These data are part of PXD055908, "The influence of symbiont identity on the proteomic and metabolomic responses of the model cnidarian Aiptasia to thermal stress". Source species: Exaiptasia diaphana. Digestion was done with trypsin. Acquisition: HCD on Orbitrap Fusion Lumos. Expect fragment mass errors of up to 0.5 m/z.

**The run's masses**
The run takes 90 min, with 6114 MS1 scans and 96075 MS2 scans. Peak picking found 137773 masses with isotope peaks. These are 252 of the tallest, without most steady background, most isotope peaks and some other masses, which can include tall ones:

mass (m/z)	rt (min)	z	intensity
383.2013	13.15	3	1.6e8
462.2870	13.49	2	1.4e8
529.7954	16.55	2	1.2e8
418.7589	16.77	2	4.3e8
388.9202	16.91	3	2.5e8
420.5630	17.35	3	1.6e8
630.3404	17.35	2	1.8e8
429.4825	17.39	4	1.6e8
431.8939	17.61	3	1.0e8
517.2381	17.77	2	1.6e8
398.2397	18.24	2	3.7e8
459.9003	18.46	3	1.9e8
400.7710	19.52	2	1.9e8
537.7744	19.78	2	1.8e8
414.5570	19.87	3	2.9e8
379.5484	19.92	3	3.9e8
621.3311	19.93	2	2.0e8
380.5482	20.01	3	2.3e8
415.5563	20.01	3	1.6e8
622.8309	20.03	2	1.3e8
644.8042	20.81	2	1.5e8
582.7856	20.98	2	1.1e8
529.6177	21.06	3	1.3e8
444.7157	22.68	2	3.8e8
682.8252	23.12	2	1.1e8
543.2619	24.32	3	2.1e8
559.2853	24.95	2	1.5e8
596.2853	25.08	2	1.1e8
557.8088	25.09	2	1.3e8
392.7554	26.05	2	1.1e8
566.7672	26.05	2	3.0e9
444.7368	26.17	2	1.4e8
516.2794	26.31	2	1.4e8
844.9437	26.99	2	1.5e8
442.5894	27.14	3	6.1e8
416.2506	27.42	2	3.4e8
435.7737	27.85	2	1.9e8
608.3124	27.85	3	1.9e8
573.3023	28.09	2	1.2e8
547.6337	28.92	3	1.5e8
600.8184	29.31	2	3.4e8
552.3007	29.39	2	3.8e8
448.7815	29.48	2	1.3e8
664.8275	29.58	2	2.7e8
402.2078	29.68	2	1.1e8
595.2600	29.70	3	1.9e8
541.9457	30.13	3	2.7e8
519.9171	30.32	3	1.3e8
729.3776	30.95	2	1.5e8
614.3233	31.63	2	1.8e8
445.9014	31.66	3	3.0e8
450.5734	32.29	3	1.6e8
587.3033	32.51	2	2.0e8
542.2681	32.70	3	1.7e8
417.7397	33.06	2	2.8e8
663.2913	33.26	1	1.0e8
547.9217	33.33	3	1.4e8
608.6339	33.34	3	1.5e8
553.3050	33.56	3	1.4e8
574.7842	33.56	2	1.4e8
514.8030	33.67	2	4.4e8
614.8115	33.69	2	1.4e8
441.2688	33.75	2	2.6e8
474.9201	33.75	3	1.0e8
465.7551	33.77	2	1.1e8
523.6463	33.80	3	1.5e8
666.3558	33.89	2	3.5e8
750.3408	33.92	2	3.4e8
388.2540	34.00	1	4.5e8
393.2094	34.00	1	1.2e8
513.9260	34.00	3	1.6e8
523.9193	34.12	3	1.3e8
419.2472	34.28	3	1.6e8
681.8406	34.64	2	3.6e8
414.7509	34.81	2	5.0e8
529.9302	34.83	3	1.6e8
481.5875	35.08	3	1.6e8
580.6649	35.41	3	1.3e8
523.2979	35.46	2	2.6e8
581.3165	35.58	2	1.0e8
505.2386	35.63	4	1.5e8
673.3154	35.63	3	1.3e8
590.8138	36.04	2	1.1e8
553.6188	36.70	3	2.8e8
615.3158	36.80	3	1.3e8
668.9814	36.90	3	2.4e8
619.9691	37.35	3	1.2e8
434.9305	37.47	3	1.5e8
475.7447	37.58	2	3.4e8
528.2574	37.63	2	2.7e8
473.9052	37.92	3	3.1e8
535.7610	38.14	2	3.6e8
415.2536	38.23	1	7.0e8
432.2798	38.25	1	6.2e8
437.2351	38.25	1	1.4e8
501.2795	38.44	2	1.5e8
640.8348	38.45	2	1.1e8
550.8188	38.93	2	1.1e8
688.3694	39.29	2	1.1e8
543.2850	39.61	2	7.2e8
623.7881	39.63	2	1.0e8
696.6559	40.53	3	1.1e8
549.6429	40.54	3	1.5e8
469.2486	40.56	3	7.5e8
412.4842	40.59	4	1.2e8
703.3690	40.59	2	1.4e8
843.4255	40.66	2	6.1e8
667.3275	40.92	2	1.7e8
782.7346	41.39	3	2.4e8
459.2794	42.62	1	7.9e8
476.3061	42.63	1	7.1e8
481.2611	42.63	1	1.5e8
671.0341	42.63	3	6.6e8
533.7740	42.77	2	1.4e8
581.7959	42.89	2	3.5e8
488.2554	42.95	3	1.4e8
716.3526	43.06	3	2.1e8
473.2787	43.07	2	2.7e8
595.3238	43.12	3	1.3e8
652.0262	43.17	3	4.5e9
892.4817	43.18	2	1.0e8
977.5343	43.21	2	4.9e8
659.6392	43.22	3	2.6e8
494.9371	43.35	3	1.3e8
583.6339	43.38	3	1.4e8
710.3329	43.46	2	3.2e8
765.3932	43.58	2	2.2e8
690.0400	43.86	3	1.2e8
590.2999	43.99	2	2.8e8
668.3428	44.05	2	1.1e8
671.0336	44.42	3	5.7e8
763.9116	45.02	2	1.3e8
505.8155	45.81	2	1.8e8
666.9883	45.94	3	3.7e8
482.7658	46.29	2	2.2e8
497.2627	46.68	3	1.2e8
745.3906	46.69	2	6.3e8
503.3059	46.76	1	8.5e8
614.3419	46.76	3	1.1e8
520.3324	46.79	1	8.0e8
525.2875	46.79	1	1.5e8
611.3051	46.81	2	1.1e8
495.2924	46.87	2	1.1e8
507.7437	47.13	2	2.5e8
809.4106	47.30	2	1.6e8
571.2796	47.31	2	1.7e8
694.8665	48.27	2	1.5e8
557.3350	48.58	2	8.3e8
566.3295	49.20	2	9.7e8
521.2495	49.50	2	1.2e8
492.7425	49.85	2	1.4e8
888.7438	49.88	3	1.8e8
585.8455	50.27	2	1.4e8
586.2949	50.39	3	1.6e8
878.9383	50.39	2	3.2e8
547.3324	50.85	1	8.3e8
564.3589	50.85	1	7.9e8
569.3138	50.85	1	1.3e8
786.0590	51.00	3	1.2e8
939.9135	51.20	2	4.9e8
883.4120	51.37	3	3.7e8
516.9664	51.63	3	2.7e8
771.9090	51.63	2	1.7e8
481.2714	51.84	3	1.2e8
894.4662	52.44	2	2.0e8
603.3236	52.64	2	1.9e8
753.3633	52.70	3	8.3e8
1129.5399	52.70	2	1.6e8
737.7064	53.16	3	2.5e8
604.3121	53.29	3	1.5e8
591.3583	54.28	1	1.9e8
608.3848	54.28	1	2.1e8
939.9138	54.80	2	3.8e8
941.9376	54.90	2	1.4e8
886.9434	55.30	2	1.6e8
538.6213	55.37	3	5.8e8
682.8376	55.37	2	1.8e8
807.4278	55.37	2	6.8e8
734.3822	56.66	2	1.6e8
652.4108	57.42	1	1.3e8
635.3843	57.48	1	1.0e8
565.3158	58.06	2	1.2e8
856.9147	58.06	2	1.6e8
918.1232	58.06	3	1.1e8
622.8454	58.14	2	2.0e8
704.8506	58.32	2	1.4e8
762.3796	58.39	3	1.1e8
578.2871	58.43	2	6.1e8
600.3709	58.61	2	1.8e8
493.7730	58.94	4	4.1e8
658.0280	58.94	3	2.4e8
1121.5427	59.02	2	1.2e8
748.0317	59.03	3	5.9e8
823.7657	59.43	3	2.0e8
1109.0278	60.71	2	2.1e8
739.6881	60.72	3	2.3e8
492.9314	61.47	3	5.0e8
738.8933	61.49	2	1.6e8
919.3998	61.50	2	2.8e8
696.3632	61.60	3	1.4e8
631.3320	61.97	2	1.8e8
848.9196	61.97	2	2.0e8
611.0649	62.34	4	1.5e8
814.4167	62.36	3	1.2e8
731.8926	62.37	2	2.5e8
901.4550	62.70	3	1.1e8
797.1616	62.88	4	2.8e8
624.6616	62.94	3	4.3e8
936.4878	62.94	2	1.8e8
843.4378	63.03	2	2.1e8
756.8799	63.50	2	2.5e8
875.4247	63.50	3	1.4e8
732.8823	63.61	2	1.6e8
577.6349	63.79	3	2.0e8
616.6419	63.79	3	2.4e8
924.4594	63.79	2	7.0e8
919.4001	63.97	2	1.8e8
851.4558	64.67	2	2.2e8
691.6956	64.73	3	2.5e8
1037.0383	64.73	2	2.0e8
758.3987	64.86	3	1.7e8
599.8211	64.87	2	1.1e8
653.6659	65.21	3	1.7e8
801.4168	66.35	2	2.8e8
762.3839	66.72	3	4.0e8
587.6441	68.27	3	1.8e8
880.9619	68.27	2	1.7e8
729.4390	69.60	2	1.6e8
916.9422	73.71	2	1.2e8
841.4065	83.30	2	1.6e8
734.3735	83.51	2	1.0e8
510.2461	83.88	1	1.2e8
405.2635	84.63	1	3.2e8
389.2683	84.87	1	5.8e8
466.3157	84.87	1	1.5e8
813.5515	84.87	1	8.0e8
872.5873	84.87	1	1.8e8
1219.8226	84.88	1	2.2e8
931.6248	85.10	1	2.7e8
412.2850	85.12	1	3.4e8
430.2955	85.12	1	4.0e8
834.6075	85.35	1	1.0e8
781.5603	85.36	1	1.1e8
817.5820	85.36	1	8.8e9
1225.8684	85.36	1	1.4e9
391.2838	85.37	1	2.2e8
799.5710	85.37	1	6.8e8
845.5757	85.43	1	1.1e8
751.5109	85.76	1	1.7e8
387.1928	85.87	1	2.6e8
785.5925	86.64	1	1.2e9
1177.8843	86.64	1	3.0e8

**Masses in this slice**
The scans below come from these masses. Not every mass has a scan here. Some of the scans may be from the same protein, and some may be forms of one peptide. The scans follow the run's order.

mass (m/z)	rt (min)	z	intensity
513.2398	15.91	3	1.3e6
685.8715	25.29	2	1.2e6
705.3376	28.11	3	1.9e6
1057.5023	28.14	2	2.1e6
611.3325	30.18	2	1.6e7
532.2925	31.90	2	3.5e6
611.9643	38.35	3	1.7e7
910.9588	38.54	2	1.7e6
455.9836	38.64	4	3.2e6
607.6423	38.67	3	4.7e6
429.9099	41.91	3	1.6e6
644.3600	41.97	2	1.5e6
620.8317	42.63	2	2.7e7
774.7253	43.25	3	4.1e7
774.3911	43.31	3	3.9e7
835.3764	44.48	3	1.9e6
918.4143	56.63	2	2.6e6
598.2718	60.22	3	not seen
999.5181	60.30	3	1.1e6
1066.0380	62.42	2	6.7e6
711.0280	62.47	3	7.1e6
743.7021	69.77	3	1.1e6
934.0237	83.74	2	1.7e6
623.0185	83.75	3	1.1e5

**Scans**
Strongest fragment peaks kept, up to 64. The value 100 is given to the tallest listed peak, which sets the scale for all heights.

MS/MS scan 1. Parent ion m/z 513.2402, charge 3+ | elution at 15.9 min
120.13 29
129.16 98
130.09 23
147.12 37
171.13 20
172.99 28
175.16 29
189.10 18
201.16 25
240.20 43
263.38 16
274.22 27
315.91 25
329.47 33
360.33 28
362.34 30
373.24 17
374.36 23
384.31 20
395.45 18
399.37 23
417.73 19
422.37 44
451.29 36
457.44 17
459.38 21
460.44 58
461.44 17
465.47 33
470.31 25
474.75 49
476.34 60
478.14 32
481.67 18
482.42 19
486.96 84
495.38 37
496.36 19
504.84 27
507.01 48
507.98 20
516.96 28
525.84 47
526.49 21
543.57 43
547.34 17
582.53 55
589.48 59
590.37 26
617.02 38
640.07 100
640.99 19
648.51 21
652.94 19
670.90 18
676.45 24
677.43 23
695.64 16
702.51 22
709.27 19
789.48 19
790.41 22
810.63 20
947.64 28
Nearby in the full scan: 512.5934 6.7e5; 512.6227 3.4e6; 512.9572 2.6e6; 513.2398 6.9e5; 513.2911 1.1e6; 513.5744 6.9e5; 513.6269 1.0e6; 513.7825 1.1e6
Top hit: EKEDSNSANSSNKK
How sure: favoured
Other possibilities: SGC[+57.0215]GYDNAGVSPVVR (outside chance)
Different peptides fit this precursor.
Source protein: Protein BCCIP homolog (A0A913YBD8), if the peptide is right
Marked peaks for the first candidate: 129.16 [y(1)-H2O] | 147.12 [y(1)] | 240.20 [b(2)-H2O] | 476.34 [y(4)] | 589.48 [b(5)] | 590.37 [b(5) isotope] | 790.41 [b(7)]

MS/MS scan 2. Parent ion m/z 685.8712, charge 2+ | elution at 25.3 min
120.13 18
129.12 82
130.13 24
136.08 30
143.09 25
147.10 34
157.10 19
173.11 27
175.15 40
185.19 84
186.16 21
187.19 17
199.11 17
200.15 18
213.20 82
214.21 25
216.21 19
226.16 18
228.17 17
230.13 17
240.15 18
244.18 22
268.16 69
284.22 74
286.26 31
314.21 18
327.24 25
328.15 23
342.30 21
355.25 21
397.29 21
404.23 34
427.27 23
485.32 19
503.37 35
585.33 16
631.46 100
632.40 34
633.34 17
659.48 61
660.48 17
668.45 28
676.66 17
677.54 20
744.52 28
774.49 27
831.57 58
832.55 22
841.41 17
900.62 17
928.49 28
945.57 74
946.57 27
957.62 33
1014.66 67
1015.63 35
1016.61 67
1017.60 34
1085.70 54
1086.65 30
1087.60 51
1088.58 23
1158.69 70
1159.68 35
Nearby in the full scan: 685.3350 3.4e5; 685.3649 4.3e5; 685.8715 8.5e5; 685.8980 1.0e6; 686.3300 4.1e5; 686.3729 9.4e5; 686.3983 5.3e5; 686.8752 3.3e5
Top hit: VLAAANGDGVVTQR
How sure: secure
Other possibilities: -
Source protein: Uncharacterized protein (A0A913WQA6)
Marked peaks: 157.10 [y(1)-H2O] | 175.15 [y(1)] | 185.19 [a(2)] | 213.20 [b(2)] | 284.22 [b(3)] | 327.24 [a(4)] | 355.25 [b(4)] | 404.23 [y(3)] | 485.32 [y(4)-H2O] | 503.37 [y(4)] | 585.33 [y(5)-NH3] | 659.48 [y(6)] | 660.48 [y(6) isotope] | 774.49 [y(7)] | 831.57 [y(8)] | 832.55 [y(8) isotope] | 928.49 [y(9)-NH3] | 945.57 [y(9)] | 946.57 [y(9) isotope] | 1016.61 [y(10)] | 1017.60 [y(10) isotope] | 1087.60 [y(11)] | 1088.58 [y(11) isotope] | 1158.69 [y(12)] | 1159.68 [y(12) isotope]

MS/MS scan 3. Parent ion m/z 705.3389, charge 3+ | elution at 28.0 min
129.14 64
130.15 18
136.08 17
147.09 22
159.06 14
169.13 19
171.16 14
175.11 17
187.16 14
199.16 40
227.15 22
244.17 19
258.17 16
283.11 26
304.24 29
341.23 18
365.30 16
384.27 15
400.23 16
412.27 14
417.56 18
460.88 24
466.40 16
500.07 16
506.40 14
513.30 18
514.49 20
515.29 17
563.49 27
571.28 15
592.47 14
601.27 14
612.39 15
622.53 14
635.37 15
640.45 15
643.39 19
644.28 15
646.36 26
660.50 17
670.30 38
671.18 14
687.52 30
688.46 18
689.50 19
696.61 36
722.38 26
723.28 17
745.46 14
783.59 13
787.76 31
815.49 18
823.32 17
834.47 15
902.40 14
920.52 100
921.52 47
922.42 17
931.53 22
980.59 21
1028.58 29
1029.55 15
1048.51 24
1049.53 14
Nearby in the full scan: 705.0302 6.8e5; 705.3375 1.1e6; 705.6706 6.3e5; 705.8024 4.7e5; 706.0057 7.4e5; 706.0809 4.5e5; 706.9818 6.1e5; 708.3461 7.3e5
Top hit: LLNPSSQPTQGAPTSESDER
How sure: secure
Other possibilities: -
Source protein: Caspase-3 (A0A913WTG6)
Marked peaks: 175.11 [y(1)] | 199.16 [a(2)] | 227.15 [b(2)] | 304.24 [y(2)] | 341.23 [b(3)] | 412.27 [y(7)²⁺] | 506.40 [y(4)] | 612.39 [b(6)] | 635.37 [y(5)] | 646.36 [b(13)²⁺] | 696.61 [b(14)²⁺] | 722.38 [y(6)] | 823.32 [y(7)] | 920.52 [y(8)] | 921.52 [y(8) isotope] | 1048.51 [y(10)] | 1049.53 [y(10) isotope]

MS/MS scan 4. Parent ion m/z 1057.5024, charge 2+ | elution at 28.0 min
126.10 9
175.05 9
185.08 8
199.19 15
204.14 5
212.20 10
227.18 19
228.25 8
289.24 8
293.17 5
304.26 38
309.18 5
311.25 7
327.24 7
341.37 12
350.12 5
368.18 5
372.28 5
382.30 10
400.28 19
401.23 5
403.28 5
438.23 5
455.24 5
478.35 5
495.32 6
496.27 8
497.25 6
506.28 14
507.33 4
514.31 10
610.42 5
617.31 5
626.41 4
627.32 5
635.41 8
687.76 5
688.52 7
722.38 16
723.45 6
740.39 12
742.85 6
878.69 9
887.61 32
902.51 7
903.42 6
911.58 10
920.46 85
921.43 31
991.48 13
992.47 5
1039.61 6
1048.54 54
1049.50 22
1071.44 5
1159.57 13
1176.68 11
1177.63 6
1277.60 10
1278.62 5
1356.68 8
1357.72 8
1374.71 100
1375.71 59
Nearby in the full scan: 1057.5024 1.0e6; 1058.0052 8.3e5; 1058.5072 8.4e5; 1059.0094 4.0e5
Same neutral mass as scan 3, in a different charge state and at about the same time. The peaks in common include that scan's b(2), b(3), y(1), y(2), y(4), y(5), y(6) and y(8).
Top hit: LLNPSSQPTQGAPTSESDER
How sure: secure
Other possibilities: -
Source protein: Caspase-3 (A0A913WTG6)
Marked peaks: 175.05 [y(1)] | 199.19 [a(2)] | 227.18 [b(2)] | 304.26 [y(2)] | 341.37 [b(3)] | 438.23 [b(4)] | 506.28 [y(4)] | 617.31 [y(5)-H2O] | 635.41 [y(5)] | 722.38 [y(6)] | 740.39 [b(7)] | 742.85 [y(14)-H2O²⁺] | 878.69 [y(17)-H2O²⁺] | 887.61 [y(17)²⁺] | 902.51 [y(8)-H2O] | 920.46 [y(8)] | 921.43 [y(8) isotope] | 991.48 [y(9)] | 992.47 [y(9) isotope] | 1159.57 [y(11)-NH3] | 1176.68 [b(12)-H2O or y(11)] | 1277.60 [y(12)] | 1278.62 [y(12) isotope] | 1356.68 [y(13)-H2O] | 1374.71 [y(13)] | 1375.71 [y(13) isotope]

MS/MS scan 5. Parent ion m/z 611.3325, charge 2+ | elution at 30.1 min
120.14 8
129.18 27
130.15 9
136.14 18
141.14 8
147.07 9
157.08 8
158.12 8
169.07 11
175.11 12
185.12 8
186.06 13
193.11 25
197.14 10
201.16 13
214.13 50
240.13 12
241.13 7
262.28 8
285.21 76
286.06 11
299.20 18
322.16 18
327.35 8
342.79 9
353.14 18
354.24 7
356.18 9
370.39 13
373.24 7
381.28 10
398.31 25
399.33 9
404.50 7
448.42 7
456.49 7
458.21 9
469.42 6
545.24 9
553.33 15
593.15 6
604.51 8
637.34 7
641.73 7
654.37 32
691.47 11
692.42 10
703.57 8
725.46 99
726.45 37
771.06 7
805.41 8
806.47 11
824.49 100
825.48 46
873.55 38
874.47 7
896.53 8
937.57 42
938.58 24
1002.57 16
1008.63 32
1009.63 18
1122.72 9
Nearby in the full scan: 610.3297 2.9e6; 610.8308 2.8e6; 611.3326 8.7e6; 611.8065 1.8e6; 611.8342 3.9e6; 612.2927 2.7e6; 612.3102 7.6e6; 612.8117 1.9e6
Top hit: VNALVATYQSR
How sure: secure
Other possibilities: -
Source protein: Caspase-3 (A0A913WTG6)
Marked peaks: 136.14 [Imm-Y] | 157.08 [y(1)-H2O] | 175.11 [y(1)] | 186.06 [a(2)] | 197.14 [b(2)-NH3] | 214.13 [b(2)] | 262.28 [y(2)] | 285.21 [b(3)] | 370.39 [a(4)] | 373.24 [y(3)-NH3] | 381.28 [b(4)-NH3] | 398.31 [b(4)] | 399.33 [b(4) isotope] | 553.33 [y(4)] | 637.34 [y(5)-NH3] | 654.37 [y(5)] | 725.46 [y(6)] | 726.45 [y(6) isotope] | 806.47 [y(7)-H2O] | 824.49 [y(7)] | 825.48 [y(7) isotope] | 937.57 [y(8)] | 938.58 [y(8) isotope] | 1008.63 [y(9)] | 1009.63 [y(9) isotope] | 1122.72 [y(10)]

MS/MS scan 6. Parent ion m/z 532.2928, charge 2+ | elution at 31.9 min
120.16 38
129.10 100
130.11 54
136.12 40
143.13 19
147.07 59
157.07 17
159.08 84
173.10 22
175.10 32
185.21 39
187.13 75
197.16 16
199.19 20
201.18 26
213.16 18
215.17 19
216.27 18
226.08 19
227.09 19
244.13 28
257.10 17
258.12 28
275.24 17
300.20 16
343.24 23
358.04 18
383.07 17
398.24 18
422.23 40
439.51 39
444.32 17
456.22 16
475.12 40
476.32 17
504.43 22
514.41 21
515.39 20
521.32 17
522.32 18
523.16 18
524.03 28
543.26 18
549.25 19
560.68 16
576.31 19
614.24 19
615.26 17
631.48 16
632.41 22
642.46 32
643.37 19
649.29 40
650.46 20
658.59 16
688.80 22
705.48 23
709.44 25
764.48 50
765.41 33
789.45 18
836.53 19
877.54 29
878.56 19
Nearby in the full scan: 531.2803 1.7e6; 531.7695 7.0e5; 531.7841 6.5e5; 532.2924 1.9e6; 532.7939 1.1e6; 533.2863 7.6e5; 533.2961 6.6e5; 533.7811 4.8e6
Top hit: DALDKVFQK
How sure: secure
Other possibilities: -
Source protein: Caspase-3 (A0A913WTG6)
Marked peaks: 120.16 [Imm-F] | 129.10 [y(1)-H2O] | 147.07 [y(1)] | 159.08 [a(2)] | 187.13 [b(2)] | 258.12 [y(2)-NH3] | 275.24 [y(2)] | 300.20 [b(3)] | 422.23 [y(3)] | 439.51 [y(7)²⁺] | 475.12 [y(8)²⁺] | 521.32 [y(4)] | 543.26 [b(5)] | 632.41 [y(5)-NH3] | 642.46 [b(6)] | 649.29 [y(5)] | 650.46 [y(5) isotope] | 764.48 [y(6)] | 789.45 [b(7)] | 877.54 [y(7)] | 878.56 [y(7) isotope]

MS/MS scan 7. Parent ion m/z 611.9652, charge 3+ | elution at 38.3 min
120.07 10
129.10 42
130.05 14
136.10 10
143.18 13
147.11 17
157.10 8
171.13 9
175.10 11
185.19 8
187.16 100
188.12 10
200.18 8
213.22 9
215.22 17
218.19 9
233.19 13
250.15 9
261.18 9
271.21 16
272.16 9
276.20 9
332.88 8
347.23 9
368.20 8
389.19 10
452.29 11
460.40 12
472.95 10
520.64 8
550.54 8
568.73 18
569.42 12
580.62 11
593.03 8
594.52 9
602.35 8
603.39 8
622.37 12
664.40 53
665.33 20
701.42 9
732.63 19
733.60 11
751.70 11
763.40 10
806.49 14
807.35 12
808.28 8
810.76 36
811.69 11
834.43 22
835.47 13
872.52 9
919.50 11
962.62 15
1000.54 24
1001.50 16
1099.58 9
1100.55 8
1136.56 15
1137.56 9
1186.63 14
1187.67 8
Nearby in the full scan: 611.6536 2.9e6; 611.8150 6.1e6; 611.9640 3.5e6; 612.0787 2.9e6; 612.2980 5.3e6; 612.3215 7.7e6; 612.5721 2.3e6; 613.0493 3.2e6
Top hit: TIGVNYSVGHALC[+57.0215]DEAK
How sure: secure
Other possibilities: -
Source protein: UspA domain-containing protein (A0A913WRY1)
Marked peaks: 129.10 [y(1)-H2O] | 136.10 [Imm-Y] | 147.11 [y(1)] | 187.16 [a(2)] | 200.18 [y(2)-H2O] | 215.22 [b(2)] | 218.19 [y(2)] | 347.23 [y(3)] | 368.20 [y(6)²⁺ or b(7)²⁺] | 550.54 [b(11)²⁺ or y(10)²⁺] | 622.37 [y(5)] | 732.63 [y(13)²⁺] | 806.49 [y(7)] | 810.76 [y(15)²⁺] | 834.43 [b(8)] | 835.47 [b(8) isotope] | 1000.54 [y(9)] | 1001.50 [y(9) isotope] | 1099.58 [y(10) or b(11)] | 1186.63 [y(11)] | 1187.67 [y(11) isotope]

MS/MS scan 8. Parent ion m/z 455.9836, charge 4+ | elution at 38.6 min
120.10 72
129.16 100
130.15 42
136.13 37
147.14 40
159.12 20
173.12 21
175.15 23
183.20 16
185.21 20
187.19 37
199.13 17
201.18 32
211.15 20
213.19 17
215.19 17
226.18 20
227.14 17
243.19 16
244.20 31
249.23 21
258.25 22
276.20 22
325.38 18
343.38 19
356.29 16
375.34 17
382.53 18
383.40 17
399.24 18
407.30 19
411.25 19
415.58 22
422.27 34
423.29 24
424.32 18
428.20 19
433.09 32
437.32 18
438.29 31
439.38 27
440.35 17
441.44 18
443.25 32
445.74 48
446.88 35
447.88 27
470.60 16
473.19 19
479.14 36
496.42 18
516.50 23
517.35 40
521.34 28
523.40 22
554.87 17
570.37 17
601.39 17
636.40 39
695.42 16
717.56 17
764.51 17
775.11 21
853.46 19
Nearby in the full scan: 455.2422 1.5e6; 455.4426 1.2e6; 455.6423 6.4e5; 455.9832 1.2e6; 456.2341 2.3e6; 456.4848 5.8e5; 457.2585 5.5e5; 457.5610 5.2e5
Against scan 6, this peptide measures about 757.33 Da heavier. The peaks in common include scan 6's y(1), y(3), y(4) and y(6).
Top hit: NGTDVDRDALDKVFQK
How sure: secure
Other possibilities: -
Source protein: Caspase-3 (A0A913WTG6)
Marked peaks: 120.10 [Imm-F] | 129.16 [y(1)-H2O] | 147.14 [y(1)] | 325.38 [y(5)²⁺] | 422.27 [y(3)] | 437.32 [b(8)²⁺] | 445.74 [y(11)³⁺] | 517.35 [y(13)³⁺] | 521.34 [y(4)] | 717.56 [y(12)²⁺] | 764.51 [y(6)] | 775.11 [y(13)²⁺]

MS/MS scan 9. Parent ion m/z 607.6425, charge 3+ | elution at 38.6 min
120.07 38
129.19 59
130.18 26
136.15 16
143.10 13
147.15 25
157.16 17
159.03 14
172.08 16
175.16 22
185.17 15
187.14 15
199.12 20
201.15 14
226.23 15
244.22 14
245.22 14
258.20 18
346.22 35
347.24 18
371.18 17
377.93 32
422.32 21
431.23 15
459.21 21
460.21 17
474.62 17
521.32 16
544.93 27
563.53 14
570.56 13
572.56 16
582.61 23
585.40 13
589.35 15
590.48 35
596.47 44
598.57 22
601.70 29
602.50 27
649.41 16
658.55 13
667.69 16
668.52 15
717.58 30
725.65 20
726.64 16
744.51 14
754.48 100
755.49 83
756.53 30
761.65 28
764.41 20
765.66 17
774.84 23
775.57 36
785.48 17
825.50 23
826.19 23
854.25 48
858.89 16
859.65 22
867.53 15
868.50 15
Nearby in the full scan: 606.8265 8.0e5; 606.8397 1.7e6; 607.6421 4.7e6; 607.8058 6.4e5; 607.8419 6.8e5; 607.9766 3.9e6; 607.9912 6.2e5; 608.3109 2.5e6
The same neutral mass as scan 8, at another charge and at about the same time. The peaks in common include that scan's y(1), y(3), y(4), y(6), y(12)²⁺ and y(13)²⁺.
Top hit: NGTDVDRDALDKVFQK
How sure: secure
Other possibilities: -
Source protein: Caspase-3 (A0A913WTG6)
Marked peaks: 120.07 [Imm-F] | 129.19 [y(1)-H2O] | 147.15 [y(1)] | 172.08 [b(2)] | 422.32 [y(3)] | 521.32 [y(4)] | 649.41 [y(5)] | 717.58 [y(12)²⁺] | 764.41 [y(6)] | 774.84 [y(13)²⁺] | 825.50 [y(14)²⁺] | 854.25 [y(15)²⁺]

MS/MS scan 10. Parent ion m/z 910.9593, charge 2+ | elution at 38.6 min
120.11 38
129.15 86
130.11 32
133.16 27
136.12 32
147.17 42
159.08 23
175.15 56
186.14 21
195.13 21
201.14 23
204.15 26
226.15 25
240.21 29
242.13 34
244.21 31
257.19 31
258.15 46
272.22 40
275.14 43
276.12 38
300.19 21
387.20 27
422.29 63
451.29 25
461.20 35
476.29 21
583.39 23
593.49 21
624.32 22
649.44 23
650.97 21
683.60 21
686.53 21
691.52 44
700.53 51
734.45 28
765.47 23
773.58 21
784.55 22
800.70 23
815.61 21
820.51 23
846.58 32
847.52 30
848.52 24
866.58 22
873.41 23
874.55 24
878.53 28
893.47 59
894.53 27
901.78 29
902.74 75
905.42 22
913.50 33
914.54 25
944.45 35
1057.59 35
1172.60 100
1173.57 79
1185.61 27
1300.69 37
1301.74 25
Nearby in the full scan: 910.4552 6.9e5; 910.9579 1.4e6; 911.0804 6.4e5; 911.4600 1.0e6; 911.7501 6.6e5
Same neutral mass as scan 9, in a different charge state and at about the same time. Recurring here: scan 9's y(1), y(3) and y(5).
Top hit: NGTDVDRDALDKVFQK
How sure: secure
Other possibilities: -
Source protein: Caspase-3 (A0A913WTG6)
Marked peaks: 120.11 [Imm-F] | 129.15 [y(1)-H2O] | 147.17 [y(1)] | 257.19 [y(2)-H2O] | 275.14 [y(2)] | 422.29 [y(3)] | 649.44 [y(5)] | 650.97 [b(12)²⁺] | 700.53 [b(13)²⁺] | 873.41 [b(8)] | 944.45 [b(9)] | 1057.59 [b(10)] | 1172.60 [b(11)] | 1173.57 [b(11) isotope] | 1300.69 [b(12)] | 1301.74 [b(12) isotope]

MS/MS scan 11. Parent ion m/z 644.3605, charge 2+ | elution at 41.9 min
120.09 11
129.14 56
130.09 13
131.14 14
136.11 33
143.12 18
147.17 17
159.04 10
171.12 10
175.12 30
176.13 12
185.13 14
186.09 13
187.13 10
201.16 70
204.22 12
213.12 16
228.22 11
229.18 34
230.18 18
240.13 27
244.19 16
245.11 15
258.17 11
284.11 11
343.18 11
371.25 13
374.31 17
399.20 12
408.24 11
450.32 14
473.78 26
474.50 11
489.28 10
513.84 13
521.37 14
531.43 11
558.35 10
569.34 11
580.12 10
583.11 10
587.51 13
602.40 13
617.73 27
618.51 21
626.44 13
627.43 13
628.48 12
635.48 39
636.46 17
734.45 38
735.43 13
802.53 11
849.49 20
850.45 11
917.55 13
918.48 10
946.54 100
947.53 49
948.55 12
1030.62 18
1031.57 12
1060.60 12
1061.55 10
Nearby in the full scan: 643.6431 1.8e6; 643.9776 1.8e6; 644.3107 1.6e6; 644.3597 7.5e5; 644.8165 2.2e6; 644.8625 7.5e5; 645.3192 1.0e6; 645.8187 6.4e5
Top hit: EKLDTVLDGLGK
How sure: probable
Other possibilities: -
Source protein: COMM domain-containing protein (A0A913WSZ4)
Marked peaks: 129.14 [y(1)-H2O] | 147.17 [y(1)] | 204.22 [y(2)] | 240.13 [b(2)-H2O] | 258.17 [b(2)] | 343.18 [a(3)] | 371.25 [b(3)] | 374.31 [y(4)] | 489.28 [y(5)] | 569.34 [b(5)-H2O] | 580.12 [y(11)²⁺] | 587.51 [b(5)] | 602.40 [y(6)] | 635.48 [precursor-H2O²⁺] | 802.53 [y(8)] | 917.55 [y(9)] | 1030.62 [y(10)] | 1031.57 [y(10) isotope]

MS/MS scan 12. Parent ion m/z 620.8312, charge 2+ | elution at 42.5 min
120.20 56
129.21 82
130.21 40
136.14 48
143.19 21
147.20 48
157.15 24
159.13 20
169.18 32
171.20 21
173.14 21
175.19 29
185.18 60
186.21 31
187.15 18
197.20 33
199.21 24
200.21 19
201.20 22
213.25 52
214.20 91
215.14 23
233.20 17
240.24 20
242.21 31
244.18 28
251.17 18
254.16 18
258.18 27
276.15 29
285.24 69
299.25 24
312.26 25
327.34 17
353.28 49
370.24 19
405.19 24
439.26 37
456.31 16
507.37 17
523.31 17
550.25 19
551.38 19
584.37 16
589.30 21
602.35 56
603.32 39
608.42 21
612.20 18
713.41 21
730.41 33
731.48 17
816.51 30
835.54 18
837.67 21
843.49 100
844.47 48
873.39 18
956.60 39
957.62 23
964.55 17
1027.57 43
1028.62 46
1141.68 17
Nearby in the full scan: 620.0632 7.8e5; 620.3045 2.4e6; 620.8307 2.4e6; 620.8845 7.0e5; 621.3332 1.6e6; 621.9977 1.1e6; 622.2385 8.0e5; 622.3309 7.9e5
Top hit: VNAILQYYEK
How sure: secure
Other possibilities: -
Source protein: UspA domain-containing protein (A0A913WRY1)
Marked peaks: 129.21 [y(1)-H2O] | 136.14 [Imm-Y] | 147.20 [y(1)] | 197.20 [b(2)-NH3] | 214.20 [b(2)] | 258.18 [y(2)-H2O] | 276.15 [y(2)] | 285.24 [b(3)] | 370.24 [a(4)] | 439.26 [y(3)] | 584.37 [y(4)-H2O] | 602.35 [y(4)] | 713.41 [y(5)-NH3] | 730.41 [y(5)] | 731.48 [y(5) isotope] | 843.49 [y(6)] | 844.47 [y(6) isotope] | 956.60 [y(7)] | 957.62 [y(7) isotope] | 1027.57 [y(8)] | 1141.68 [y(9)]

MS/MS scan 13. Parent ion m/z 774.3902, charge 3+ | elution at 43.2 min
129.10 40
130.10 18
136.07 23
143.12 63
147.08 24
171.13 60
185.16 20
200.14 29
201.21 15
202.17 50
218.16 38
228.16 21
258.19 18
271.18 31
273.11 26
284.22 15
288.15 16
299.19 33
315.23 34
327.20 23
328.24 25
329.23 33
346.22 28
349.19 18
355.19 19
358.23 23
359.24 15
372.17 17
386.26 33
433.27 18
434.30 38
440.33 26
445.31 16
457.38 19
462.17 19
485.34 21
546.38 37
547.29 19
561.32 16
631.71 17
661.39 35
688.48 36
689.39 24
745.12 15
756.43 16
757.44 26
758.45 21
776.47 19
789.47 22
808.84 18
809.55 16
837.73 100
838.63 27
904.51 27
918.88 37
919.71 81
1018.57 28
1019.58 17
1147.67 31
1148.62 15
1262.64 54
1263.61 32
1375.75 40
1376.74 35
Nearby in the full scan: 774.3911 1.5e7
Top hit: VASNLYGAGILDENDKDTVQAK
How sure: secure
Other possibilities: -
Source protein: Caspase-3 (A0A913WTG6)
Marked peaks: 129.10 [y(1)-H2O] | 136.07 [Imm-Y] | 143.12 [a(2)] | 147.08 [y(1)] | 171.13 [b(2)] | 200.14 [y(2)-H2O] | 218.16 [y(2)] | 258.19 [b(3)] | 328.24 [y(3)-H2O] | 329.23 [y(3)-NH3] | 346.22 [y(3)] | 355.19 [b(4)-NH3] | 372.17 [b(4)] | 445.31 [y(4)] | 485.34 [b(5)] | 546.38 [y(5)] | 631.71 [y(11)²⁺] | 661.39 [y(6)] | 688.48 [y(12)²⁺] | 745.12 [y(13)²⁺] | 776.47 [b(8)] | 789.47 [y(7)] | 808.84 [y(15)²⁺] | 837.73 [y(16)²⁺] | 904.51 [y(8)] | 918.88 [y(17)²⁺] | 1018.57 [y(9)] | 1019.58 [y(9) isotope] | 1147.67 [y(10)] | 1148.62 [y(10) isotope] | 1262.64 [y(11)] | 1263.61 [y(11) isotope] | 1375.75 [y(12)] | 1376.74 [y(12) isotope]

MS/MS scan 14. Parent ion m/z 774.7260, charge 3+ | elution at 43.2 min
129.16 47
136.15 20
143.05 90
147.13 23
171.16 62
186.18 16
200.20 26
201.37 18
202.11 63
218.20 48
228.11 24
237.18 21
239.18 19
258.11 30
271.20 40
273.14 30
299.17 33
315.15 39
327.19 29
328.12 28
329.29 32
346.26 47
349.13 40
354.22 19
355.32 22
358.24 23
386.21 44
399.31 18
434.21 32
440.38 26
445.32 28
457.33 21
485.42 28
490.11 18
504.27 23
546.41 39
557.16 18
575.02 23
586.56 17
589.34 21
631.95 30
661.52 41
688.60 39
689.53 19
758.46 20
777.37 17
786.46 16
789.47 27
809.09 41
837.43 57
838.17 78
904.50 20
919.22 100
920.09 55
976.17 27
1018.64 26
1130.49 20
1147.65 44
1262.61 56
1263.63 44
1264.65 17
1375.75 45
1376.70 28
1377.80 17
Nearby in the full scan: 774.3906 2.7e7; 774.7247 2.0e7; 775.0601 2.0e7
Top hit: VASNLYGAGILDENDKDTVQAK with an M+1 precursor
How sure: secure
Other possibilities: -
Source protein: Caspase-3 (A0A913WTG6)
Marked peaks: 129.16 [y(1)-H2O] | 136.15 [Imm-Y] | 143.05 [a(2)] | 147.13 [y(1)] | 171.16 [b(2)] | 200.20 [y(2)-H2O] | 218.20 [y(2)] | 258.11 [b(3)] | 329.29 [y(3)-NH3] | 346.26 [y(3)] | 354.22 [b(4)-H2O] | 355.32 [b(4)-NH3] | 445.32 [y(4)] | 457.33 [a(5)] | 485.42 [b(5)] | 546.41 [y(5)] | 631.95 [y(11)²⁺] | 661.52 [y(6)] | 688.60 [y(12)²⁺] | 789.47 [y(7)] | 809.09 [y(15)²⁺] | 837.43 [y(16)²⁺] | 904.50 [y(8)] | 919.22 [y(17)²⁺] | 1018.64 [y(9)] | 1130.49 [y(10)-NH3] | 1147.65 [y(10)] | 1262.61 [y(11)] | 1263.63 [y(11) isotope] | 1375.75 [y(12)] | 1376.70 [y(12) isotope]

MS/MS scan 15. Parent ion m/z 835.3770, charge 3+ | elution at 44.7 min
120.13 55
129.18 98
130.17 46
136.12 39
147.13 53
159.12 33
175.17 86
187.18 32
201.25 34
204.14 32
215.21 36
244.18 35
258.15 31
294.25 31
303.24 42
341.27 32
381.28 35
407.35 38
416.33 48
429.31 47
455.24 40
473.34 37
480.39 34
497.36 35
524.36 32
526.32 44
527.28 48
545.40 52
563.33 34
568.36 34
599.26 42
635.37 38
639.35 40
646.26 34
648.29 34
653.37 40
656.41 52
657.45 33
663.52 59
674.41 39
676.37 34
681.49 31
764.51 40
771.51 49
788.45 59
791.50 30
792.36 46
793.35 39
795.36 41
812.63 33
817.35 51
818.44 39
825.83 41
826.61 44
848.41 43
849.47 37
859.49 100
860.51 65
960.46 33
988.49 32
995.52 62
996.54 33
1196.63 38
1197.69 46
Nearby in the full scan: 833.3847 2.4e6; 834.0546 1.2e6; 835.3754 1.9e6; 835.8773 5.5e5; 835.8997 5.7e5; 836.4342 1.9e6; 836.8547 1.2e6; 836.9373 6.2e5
Top hit: unassigned

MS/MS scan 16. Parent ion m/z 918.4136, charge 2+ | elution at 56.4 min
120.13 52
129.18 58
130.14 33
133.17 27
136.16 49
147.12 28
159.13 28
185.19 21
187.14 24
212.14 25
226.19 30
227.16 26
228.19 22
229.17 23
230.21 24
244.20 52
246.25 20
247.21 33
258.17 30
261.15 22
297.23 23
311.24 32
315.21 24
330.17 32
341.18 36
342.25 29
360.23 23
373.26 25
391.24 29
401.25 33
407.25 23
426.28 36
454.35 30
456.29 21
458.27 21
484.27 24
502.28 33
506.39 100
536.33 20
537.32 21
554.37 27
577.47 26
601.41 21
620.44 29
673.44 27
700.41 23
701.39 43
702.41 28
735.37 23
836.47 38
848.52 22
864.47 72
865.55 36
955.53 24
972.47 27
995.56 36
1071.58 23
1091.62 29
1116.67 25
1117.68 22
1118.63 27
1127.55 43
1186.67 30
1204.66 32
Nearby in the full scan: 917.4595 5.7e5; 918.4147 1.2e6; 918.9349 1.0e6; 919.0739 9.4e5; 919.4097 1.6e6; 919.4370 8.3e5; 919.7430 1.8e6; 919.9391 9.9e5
Top hit: KDFYFYPENITNGNN
How sure: secure
Other possibilities: -
Source protein: Caspase-3 (A0A913WTG6)
Marked peaks: 120.13 [Imm-F] | 133.17 [y(1)] | 136.16 [Imm-Y] | 226.19 [b(2)-H2O] | 229.17 [y(2)-H2O] | 230.21 [y(2)-NH3] | 244.20 [b(2)] | 247.21 [y(2)] | 373.26 [b(3)-H2O] | 391.24 [b(3)] | 401.25 [y(4)-NH3] | 502.28 [y(5)-NH3] | 536.33 [b(4)-H2O] | 537.32 [b(4)-NH3] | 554.37 [b(4)] | 673.44 [a(5)] | 701.39 [b(5)] | 836.47 [a(6)] | 864.47 [b(6)] | 865.55 [b(6) isotope] | 955.53 [y(9)-NH3] | 972.47 [y(9)] | 1204.66 [b(9)]

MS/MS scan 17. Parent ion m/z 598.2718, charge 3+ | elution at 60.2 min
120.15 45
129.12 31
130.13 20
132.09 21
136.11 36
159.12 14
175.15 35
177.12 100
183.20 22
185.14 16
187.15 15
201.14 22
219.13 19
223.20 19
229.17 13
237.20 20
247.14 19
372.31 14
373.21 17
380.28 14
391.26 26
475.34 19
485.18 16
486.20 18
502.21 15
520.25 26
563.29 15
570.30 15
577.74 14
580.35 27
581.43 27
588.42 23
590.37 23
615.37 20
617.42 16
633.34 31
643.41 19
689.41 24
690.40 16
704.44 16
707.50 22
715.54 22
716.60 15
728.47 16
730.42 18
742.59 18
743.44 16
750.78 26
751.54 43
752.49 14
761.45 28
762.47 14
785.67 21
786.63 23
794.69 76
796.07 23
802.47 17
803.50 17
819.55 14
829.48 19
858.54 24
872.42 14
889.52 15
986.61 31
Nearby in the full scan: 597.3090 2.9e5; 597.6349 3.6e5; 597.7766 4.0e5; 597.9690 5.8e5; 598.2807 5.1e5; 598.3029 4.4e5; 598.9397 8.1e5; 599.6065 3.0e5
Top hit: unassigned

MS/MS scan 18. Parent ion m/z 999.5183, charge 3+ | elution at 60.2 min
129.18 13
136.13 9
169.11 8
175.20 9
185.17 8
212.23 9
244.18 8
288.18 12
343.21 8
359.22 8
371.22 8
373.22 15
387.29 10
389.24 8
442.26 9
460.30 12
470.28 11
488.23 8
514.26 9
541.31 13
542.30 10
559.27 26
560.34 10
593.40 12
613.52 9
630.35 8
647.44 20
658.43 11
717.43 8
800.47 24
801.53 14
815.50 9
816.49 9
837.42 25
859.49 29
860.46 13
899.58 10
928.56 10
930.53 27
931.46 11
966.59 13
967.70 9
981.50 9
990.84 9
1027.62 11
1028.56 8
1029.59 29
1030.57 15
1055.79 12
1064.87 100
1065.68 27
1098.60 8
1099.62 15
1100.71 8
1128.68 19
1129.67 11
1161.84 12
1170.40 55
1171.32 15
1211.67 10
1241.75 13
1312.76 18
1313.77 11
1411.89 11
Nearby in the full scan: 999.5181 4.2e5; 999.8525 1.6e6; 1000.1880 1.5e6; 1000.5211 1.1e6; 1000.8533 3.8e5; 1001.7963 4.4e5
Top hit: VGDTDAVPNPPANSHLVALVVAPDSSLNAR
How sure: secure
Other possibilities: -
Source protein: Uncharacterized protein (A0A913WQA6)
Marked peaks: 129.18 [a(2)] | 175.20 [y(1)] | 244.18 [a(3)] | 343.21 [y(3)-NH3] | 373.22 [b(4)] | 460.30 [a(5)] | 470.28 [b(5)-H2O] | 488.23 [b(5)] | 541.31 [b(6)-H2O] | 559.27 [b(6)] | 560.34 [y(5)] | 647.44 [y(6)] | 658.43 [b(7)] | 837.42 [y(25)³⁺] | 859.49 [y(8)] | 860.46 [y(8) isotope] | 930.53 [y(9)] | 931.46 [y(9) isotope] | 966.59 [b(10) or y(29)³⁺] | 1029.59 [y(10)] | 1030.57 [y(10) isotope] | 1055.79 [y(21)-H2O²⁺] | 1064.87 [y(21)²⁺] | 1128.68 [y(11)] | 1129.67 [y(11) isotope] | 1170.40 [y(23)²⁺] | 1241.75 [y(12)] | 1312.76 [y(13)] | 1313.77 [y(13) isotope] | 1411.89 [y(14)]

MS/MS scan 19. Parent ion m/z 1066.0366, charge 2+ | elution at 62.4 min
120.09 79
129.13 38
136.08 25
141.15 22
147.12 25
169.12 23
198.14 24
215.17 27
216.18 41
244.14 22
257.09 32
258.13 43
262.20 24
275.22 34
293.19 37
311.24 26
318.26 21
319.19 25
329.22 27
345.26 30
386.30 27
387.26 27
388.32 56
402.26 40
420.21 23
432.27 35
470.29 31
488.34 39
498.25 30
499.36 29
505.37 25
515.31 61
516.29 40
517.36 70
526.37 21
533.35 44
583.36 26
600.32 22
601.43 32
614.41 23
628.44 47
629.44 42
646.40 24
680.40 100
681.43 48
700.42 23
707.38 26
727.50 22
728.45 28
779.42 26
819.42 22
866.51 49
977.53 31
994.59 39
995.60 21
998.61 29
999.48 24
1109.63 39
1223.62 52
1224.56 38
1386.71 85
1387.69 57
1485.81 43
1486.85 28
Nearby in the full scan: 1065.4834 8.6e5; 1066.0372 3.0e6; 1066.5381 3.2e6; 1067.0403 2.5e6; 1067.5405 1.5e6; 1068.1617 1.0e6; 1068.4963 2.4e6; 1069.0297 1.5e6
Top hit: LGFNTLVYNDQSVYEIQK
How sure: secure
Other possibilities: -
Source protein: Caspase-3 (A0A913WTG6)
Marked peaks: 120.09 [Imm-F] | 129.13 [y(1)-H2O] | 136.08 [Imm-Y] | 147.12 [y(1)] | 275.22 [y(2)] | 318.26 [b(3)] | 388.32 [y(3)] | 432.27 [b(4)] | 505.37 [a(5)] | 515.31 [b(5)-H2O] | 517.36 [y(4)] | 533.35 [b(5)] | 628.44 [b(6)-H2O] | 646.40 [b(6)] | 680.40 [y(5)] | 681.43 [y(5) isotope] | 727.50 [b(7)-H2O] | 728.45 [b(7)-NH3] | 779.42 [y(6)] | 866.51 [y(7)] | 994.59 [y(8)] | 995.60 [y(8) isotope] | 1109.63 [y(9)] | 1223.62 [y(10)] | 1224.56 [y(10) isotope] | 1386.71 [y(11)] | 1387.69 [y(11) isotope] | 1485.81 [y(12)] | 1486.85 [y(12) isotope]

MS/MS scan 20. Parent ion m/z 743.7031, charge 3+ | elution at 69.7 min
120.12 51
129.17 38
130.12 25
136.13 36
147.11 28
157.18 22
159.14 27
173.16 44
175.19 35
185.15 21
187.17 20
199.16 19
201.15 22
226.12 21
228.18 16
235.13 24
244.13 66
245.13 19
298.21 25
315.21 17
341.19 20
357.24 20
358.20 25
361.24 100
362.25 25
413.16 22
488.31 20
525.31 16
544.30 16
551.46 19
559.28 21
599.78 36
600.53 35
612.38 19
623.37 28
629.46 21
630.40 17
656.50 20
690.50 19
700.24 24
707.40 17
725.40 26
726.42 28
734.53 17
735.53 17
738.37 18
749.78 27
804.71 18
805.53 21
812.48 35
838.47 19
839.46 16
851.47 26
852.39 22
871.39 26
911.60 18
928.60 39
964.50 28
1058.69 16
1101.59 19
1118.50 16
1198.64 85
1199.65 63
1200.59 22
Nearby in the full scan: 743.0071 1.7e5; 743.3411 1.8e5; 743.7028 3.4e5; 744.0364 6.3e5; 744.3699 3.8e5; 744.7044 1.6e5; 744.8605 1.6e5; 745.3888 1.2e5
Top hit: SSSINDQVSLPHLLDFDWR
How sure: secure
Other possibilities: -
Source protein: COMM domain-containing protein (A0A913WSZ4)
Marked peaks: 120.12 [Imm-F] | 147.11 [a(2)] | 157.18 [y(1)-H2O or b(2)-H2O] | 159.14 [Imm-W] | 175.19 [y(1)] | 244.13 [b(3)-H2O] | 357.24 [b(4)-H2O] | 361.24 [y(2)] | 362.25 [y(2) isotope] | 551.46 [y(8)²⁺] | 599.78 [y(9)²⁺] | 623.37 [y(4)] | 656.50 [y(10)²⁺] | 700.24 [y(11)²⁺] | 738.37 [y(5)] | 749.78 [y(12)²⁺] | 851.47 [y(6)] | 964.50 [y(7)] | 1101.59 [y(8)] | 1198.64 [y(9)] | 1199.65 [y(9) isotope]

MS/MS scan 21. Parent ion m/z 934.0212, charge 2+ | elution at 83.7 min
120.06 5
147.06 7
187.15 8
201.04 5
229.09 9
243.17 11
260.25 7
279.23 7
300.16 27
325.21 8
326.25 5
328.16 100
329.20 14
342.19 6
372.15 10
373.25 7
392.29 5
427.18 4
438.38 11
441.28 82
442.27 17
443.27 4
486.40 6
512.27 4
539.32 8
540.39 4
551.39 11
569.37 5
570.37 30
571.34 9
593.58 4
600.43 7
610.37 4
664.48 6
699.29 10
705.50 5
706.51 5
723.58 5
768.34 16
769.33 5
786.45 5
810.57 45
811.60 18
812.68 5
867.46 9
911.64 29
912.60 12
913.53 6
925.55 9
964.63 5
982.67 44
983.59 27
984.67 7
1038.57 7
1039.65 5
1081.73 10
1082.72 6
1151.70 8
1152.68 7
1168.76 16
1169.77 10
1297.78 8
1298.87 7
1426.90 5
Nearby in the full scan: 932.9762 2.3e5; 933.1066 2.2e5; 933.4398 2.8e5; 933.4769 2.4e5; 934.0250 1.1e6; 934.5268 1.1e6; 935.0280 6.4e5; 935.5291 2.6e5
Top hit: [+42.0106]-ADVLEESVATPLNLLLK
How sure: secure
Other possibilities: -
Source protein: COMM domain-containing protein (A0A913WSZ4)
Marked peaks: 147.06 [y(1)] | 201.04 [a(2)] | 229.09 [b(2)] | 243.17 [y(2)-NH3] | 260.25 [y(2)] | 300.16 [a(3)] | 328.16 [b(3)] | 441.28 [b(4)] | 442.27 [b(4) isotope] | 486.40 [y(4)] | 570.37 [b(5)] | 571.34 [b(5) isotope] | 600.43 [y(5)] | 699.29 [b(6)] | 768.34 [b(7)-H2O] | 786.45 [b(7)] | 810.57 [y(7)] | 811.60 [y(7) isotope] | 867.46 [b(8)-H2O] | 911.64 [y(8)] | 912.60 [y(8) isotope] | 964.63 [y(9)-H2O] | 982.67 [y(9)] | 983.59 [y(9) isotope] | 1081.73 [y(10)] | 1082.72 [y(10) isotope] | 1151.70 [y(11)-NH3] | 1152.68 [y(11)-NH3 isotope] | 1168.76 [y(11)] | 1169.77 [y(11) isotope] | 1297.78 [y(12)] | 1298.87 [y(12) isotope] | 1426.90 [y(13)]

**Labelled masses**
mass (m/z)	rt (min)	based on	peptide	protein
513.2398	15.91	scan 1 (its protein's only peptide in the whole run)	EKEDSNSANSSNKK (uncertain)	Protein BCCIP homolog (A0A913YBD8), if the peptide is right (rests on one peptide)
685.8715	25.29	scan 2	VLAAANGDGVVTQR	Uncharacterized protein (A0A913WQA6)
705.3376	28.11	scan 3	LLNPSSQPTQGAPTSESDER	Caspase-3 (A0A913WTG6)
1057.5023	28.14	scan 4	LLNPSSQPTQGAPTSESDER	Caspase-3 (A0A913WTG6)
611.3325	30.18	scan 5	VNALVATYQSR	Caspase-3 (A0A913WTG6)
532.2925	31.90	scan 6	DALDKVFQK	Caspase-3 (A0A913WTG6)
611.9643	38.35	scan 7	TIGVNYSVGHALC[+57.0215]DEAK	UspA domain-containing protein (A0A913WRY1)
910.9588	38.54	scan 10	NGTDVDRDALDKVFQK	Caspase-3 (A0A913WTG6)
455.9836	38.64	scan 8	NGTDVDRDALDKVFQK	Caspase-3 (A0A913WTG6)
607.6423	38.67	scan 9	NGTDVDRDALDKVFQK	Caspase-3 (A0A913WTG6)
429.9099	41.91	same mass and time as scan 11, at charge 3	EKLDTVLDGLGK	COMM domain-containing protein (A0A913WSZ4)
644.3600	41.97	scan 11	EKLDTVLDGLGK	COMM domain-containing protein (A0A913WSZ4)
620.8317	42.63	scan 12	VNAILQYYEK	UspA domain-containing protein (A0A913WRY1)
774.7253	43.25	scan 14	VASNLYGAGILDENDKDTVQAK with an M+1 precursor	Caspase-3 (A0A913WTG6)
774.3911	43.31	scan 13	VASNLYGAGILDENDKDTVQAK	Caspase-3 (A0A913WTG6)
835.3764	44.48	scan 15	unassigned	-
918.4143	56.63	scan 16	KDFYFYPENITNGNN	Caspase-3 (A0A913WTG6)
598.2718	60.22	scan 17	unassigned	-
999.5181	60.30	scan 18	VGDTDAVPNPPANSHLVALVVAPDSSLNAR	Uncharacterized protein (A0A913WQA6)
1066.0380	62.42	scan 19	LGFNTLVYNDQSVYEIQK	Caspase-3 (A0A913WTG6)
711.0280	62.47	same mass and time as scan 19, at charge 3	LGFNTLVYNDQSVYEIQK	Caspase-3 (A0A913WTG6)
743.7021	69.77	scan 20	SSSINDQVSLPHLLDFDWR	COMM domain-containing protein (A0A913WSZ4)
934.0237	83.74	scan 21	[+42.0106]-ADVLEESVATPLNLLLK	COMM domain-containing protein (A0A913WSZ4)
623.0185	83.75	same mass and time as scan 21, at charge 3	[+42.0106]-ADVLEESVATPLNLLLK	COMM domain-containing protein (A0A913WSZ4)

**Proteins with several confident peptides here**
- Scans 2 and 18: 2 peptides of Uncharacterized protein (A0A913WQA6). These scans cover residues 203-246 of its 327 residues.
- Scans 3, 4, 5, 6, 8, 9, 10, 13, 14, 16 and 19: 7 peptides of Caspase-3 (A0A913WTG6). These scans cover residues 25-46, 85-104, 200-233, 370-380 and 401-415 of its 415 residues.
- Scans 7 and 12: 2 peptides of UspA domain-containing protein (A0A913WRY1). These scans cover residues 72-81 and 97-113 of its 156 residues.
- Scans 11, 20 and 21: 3 peptides of COMM domain-containing protein (A0A913WSZ4). These scans cover residues 2-18, 113-131 and 178-189 of its 199 residues.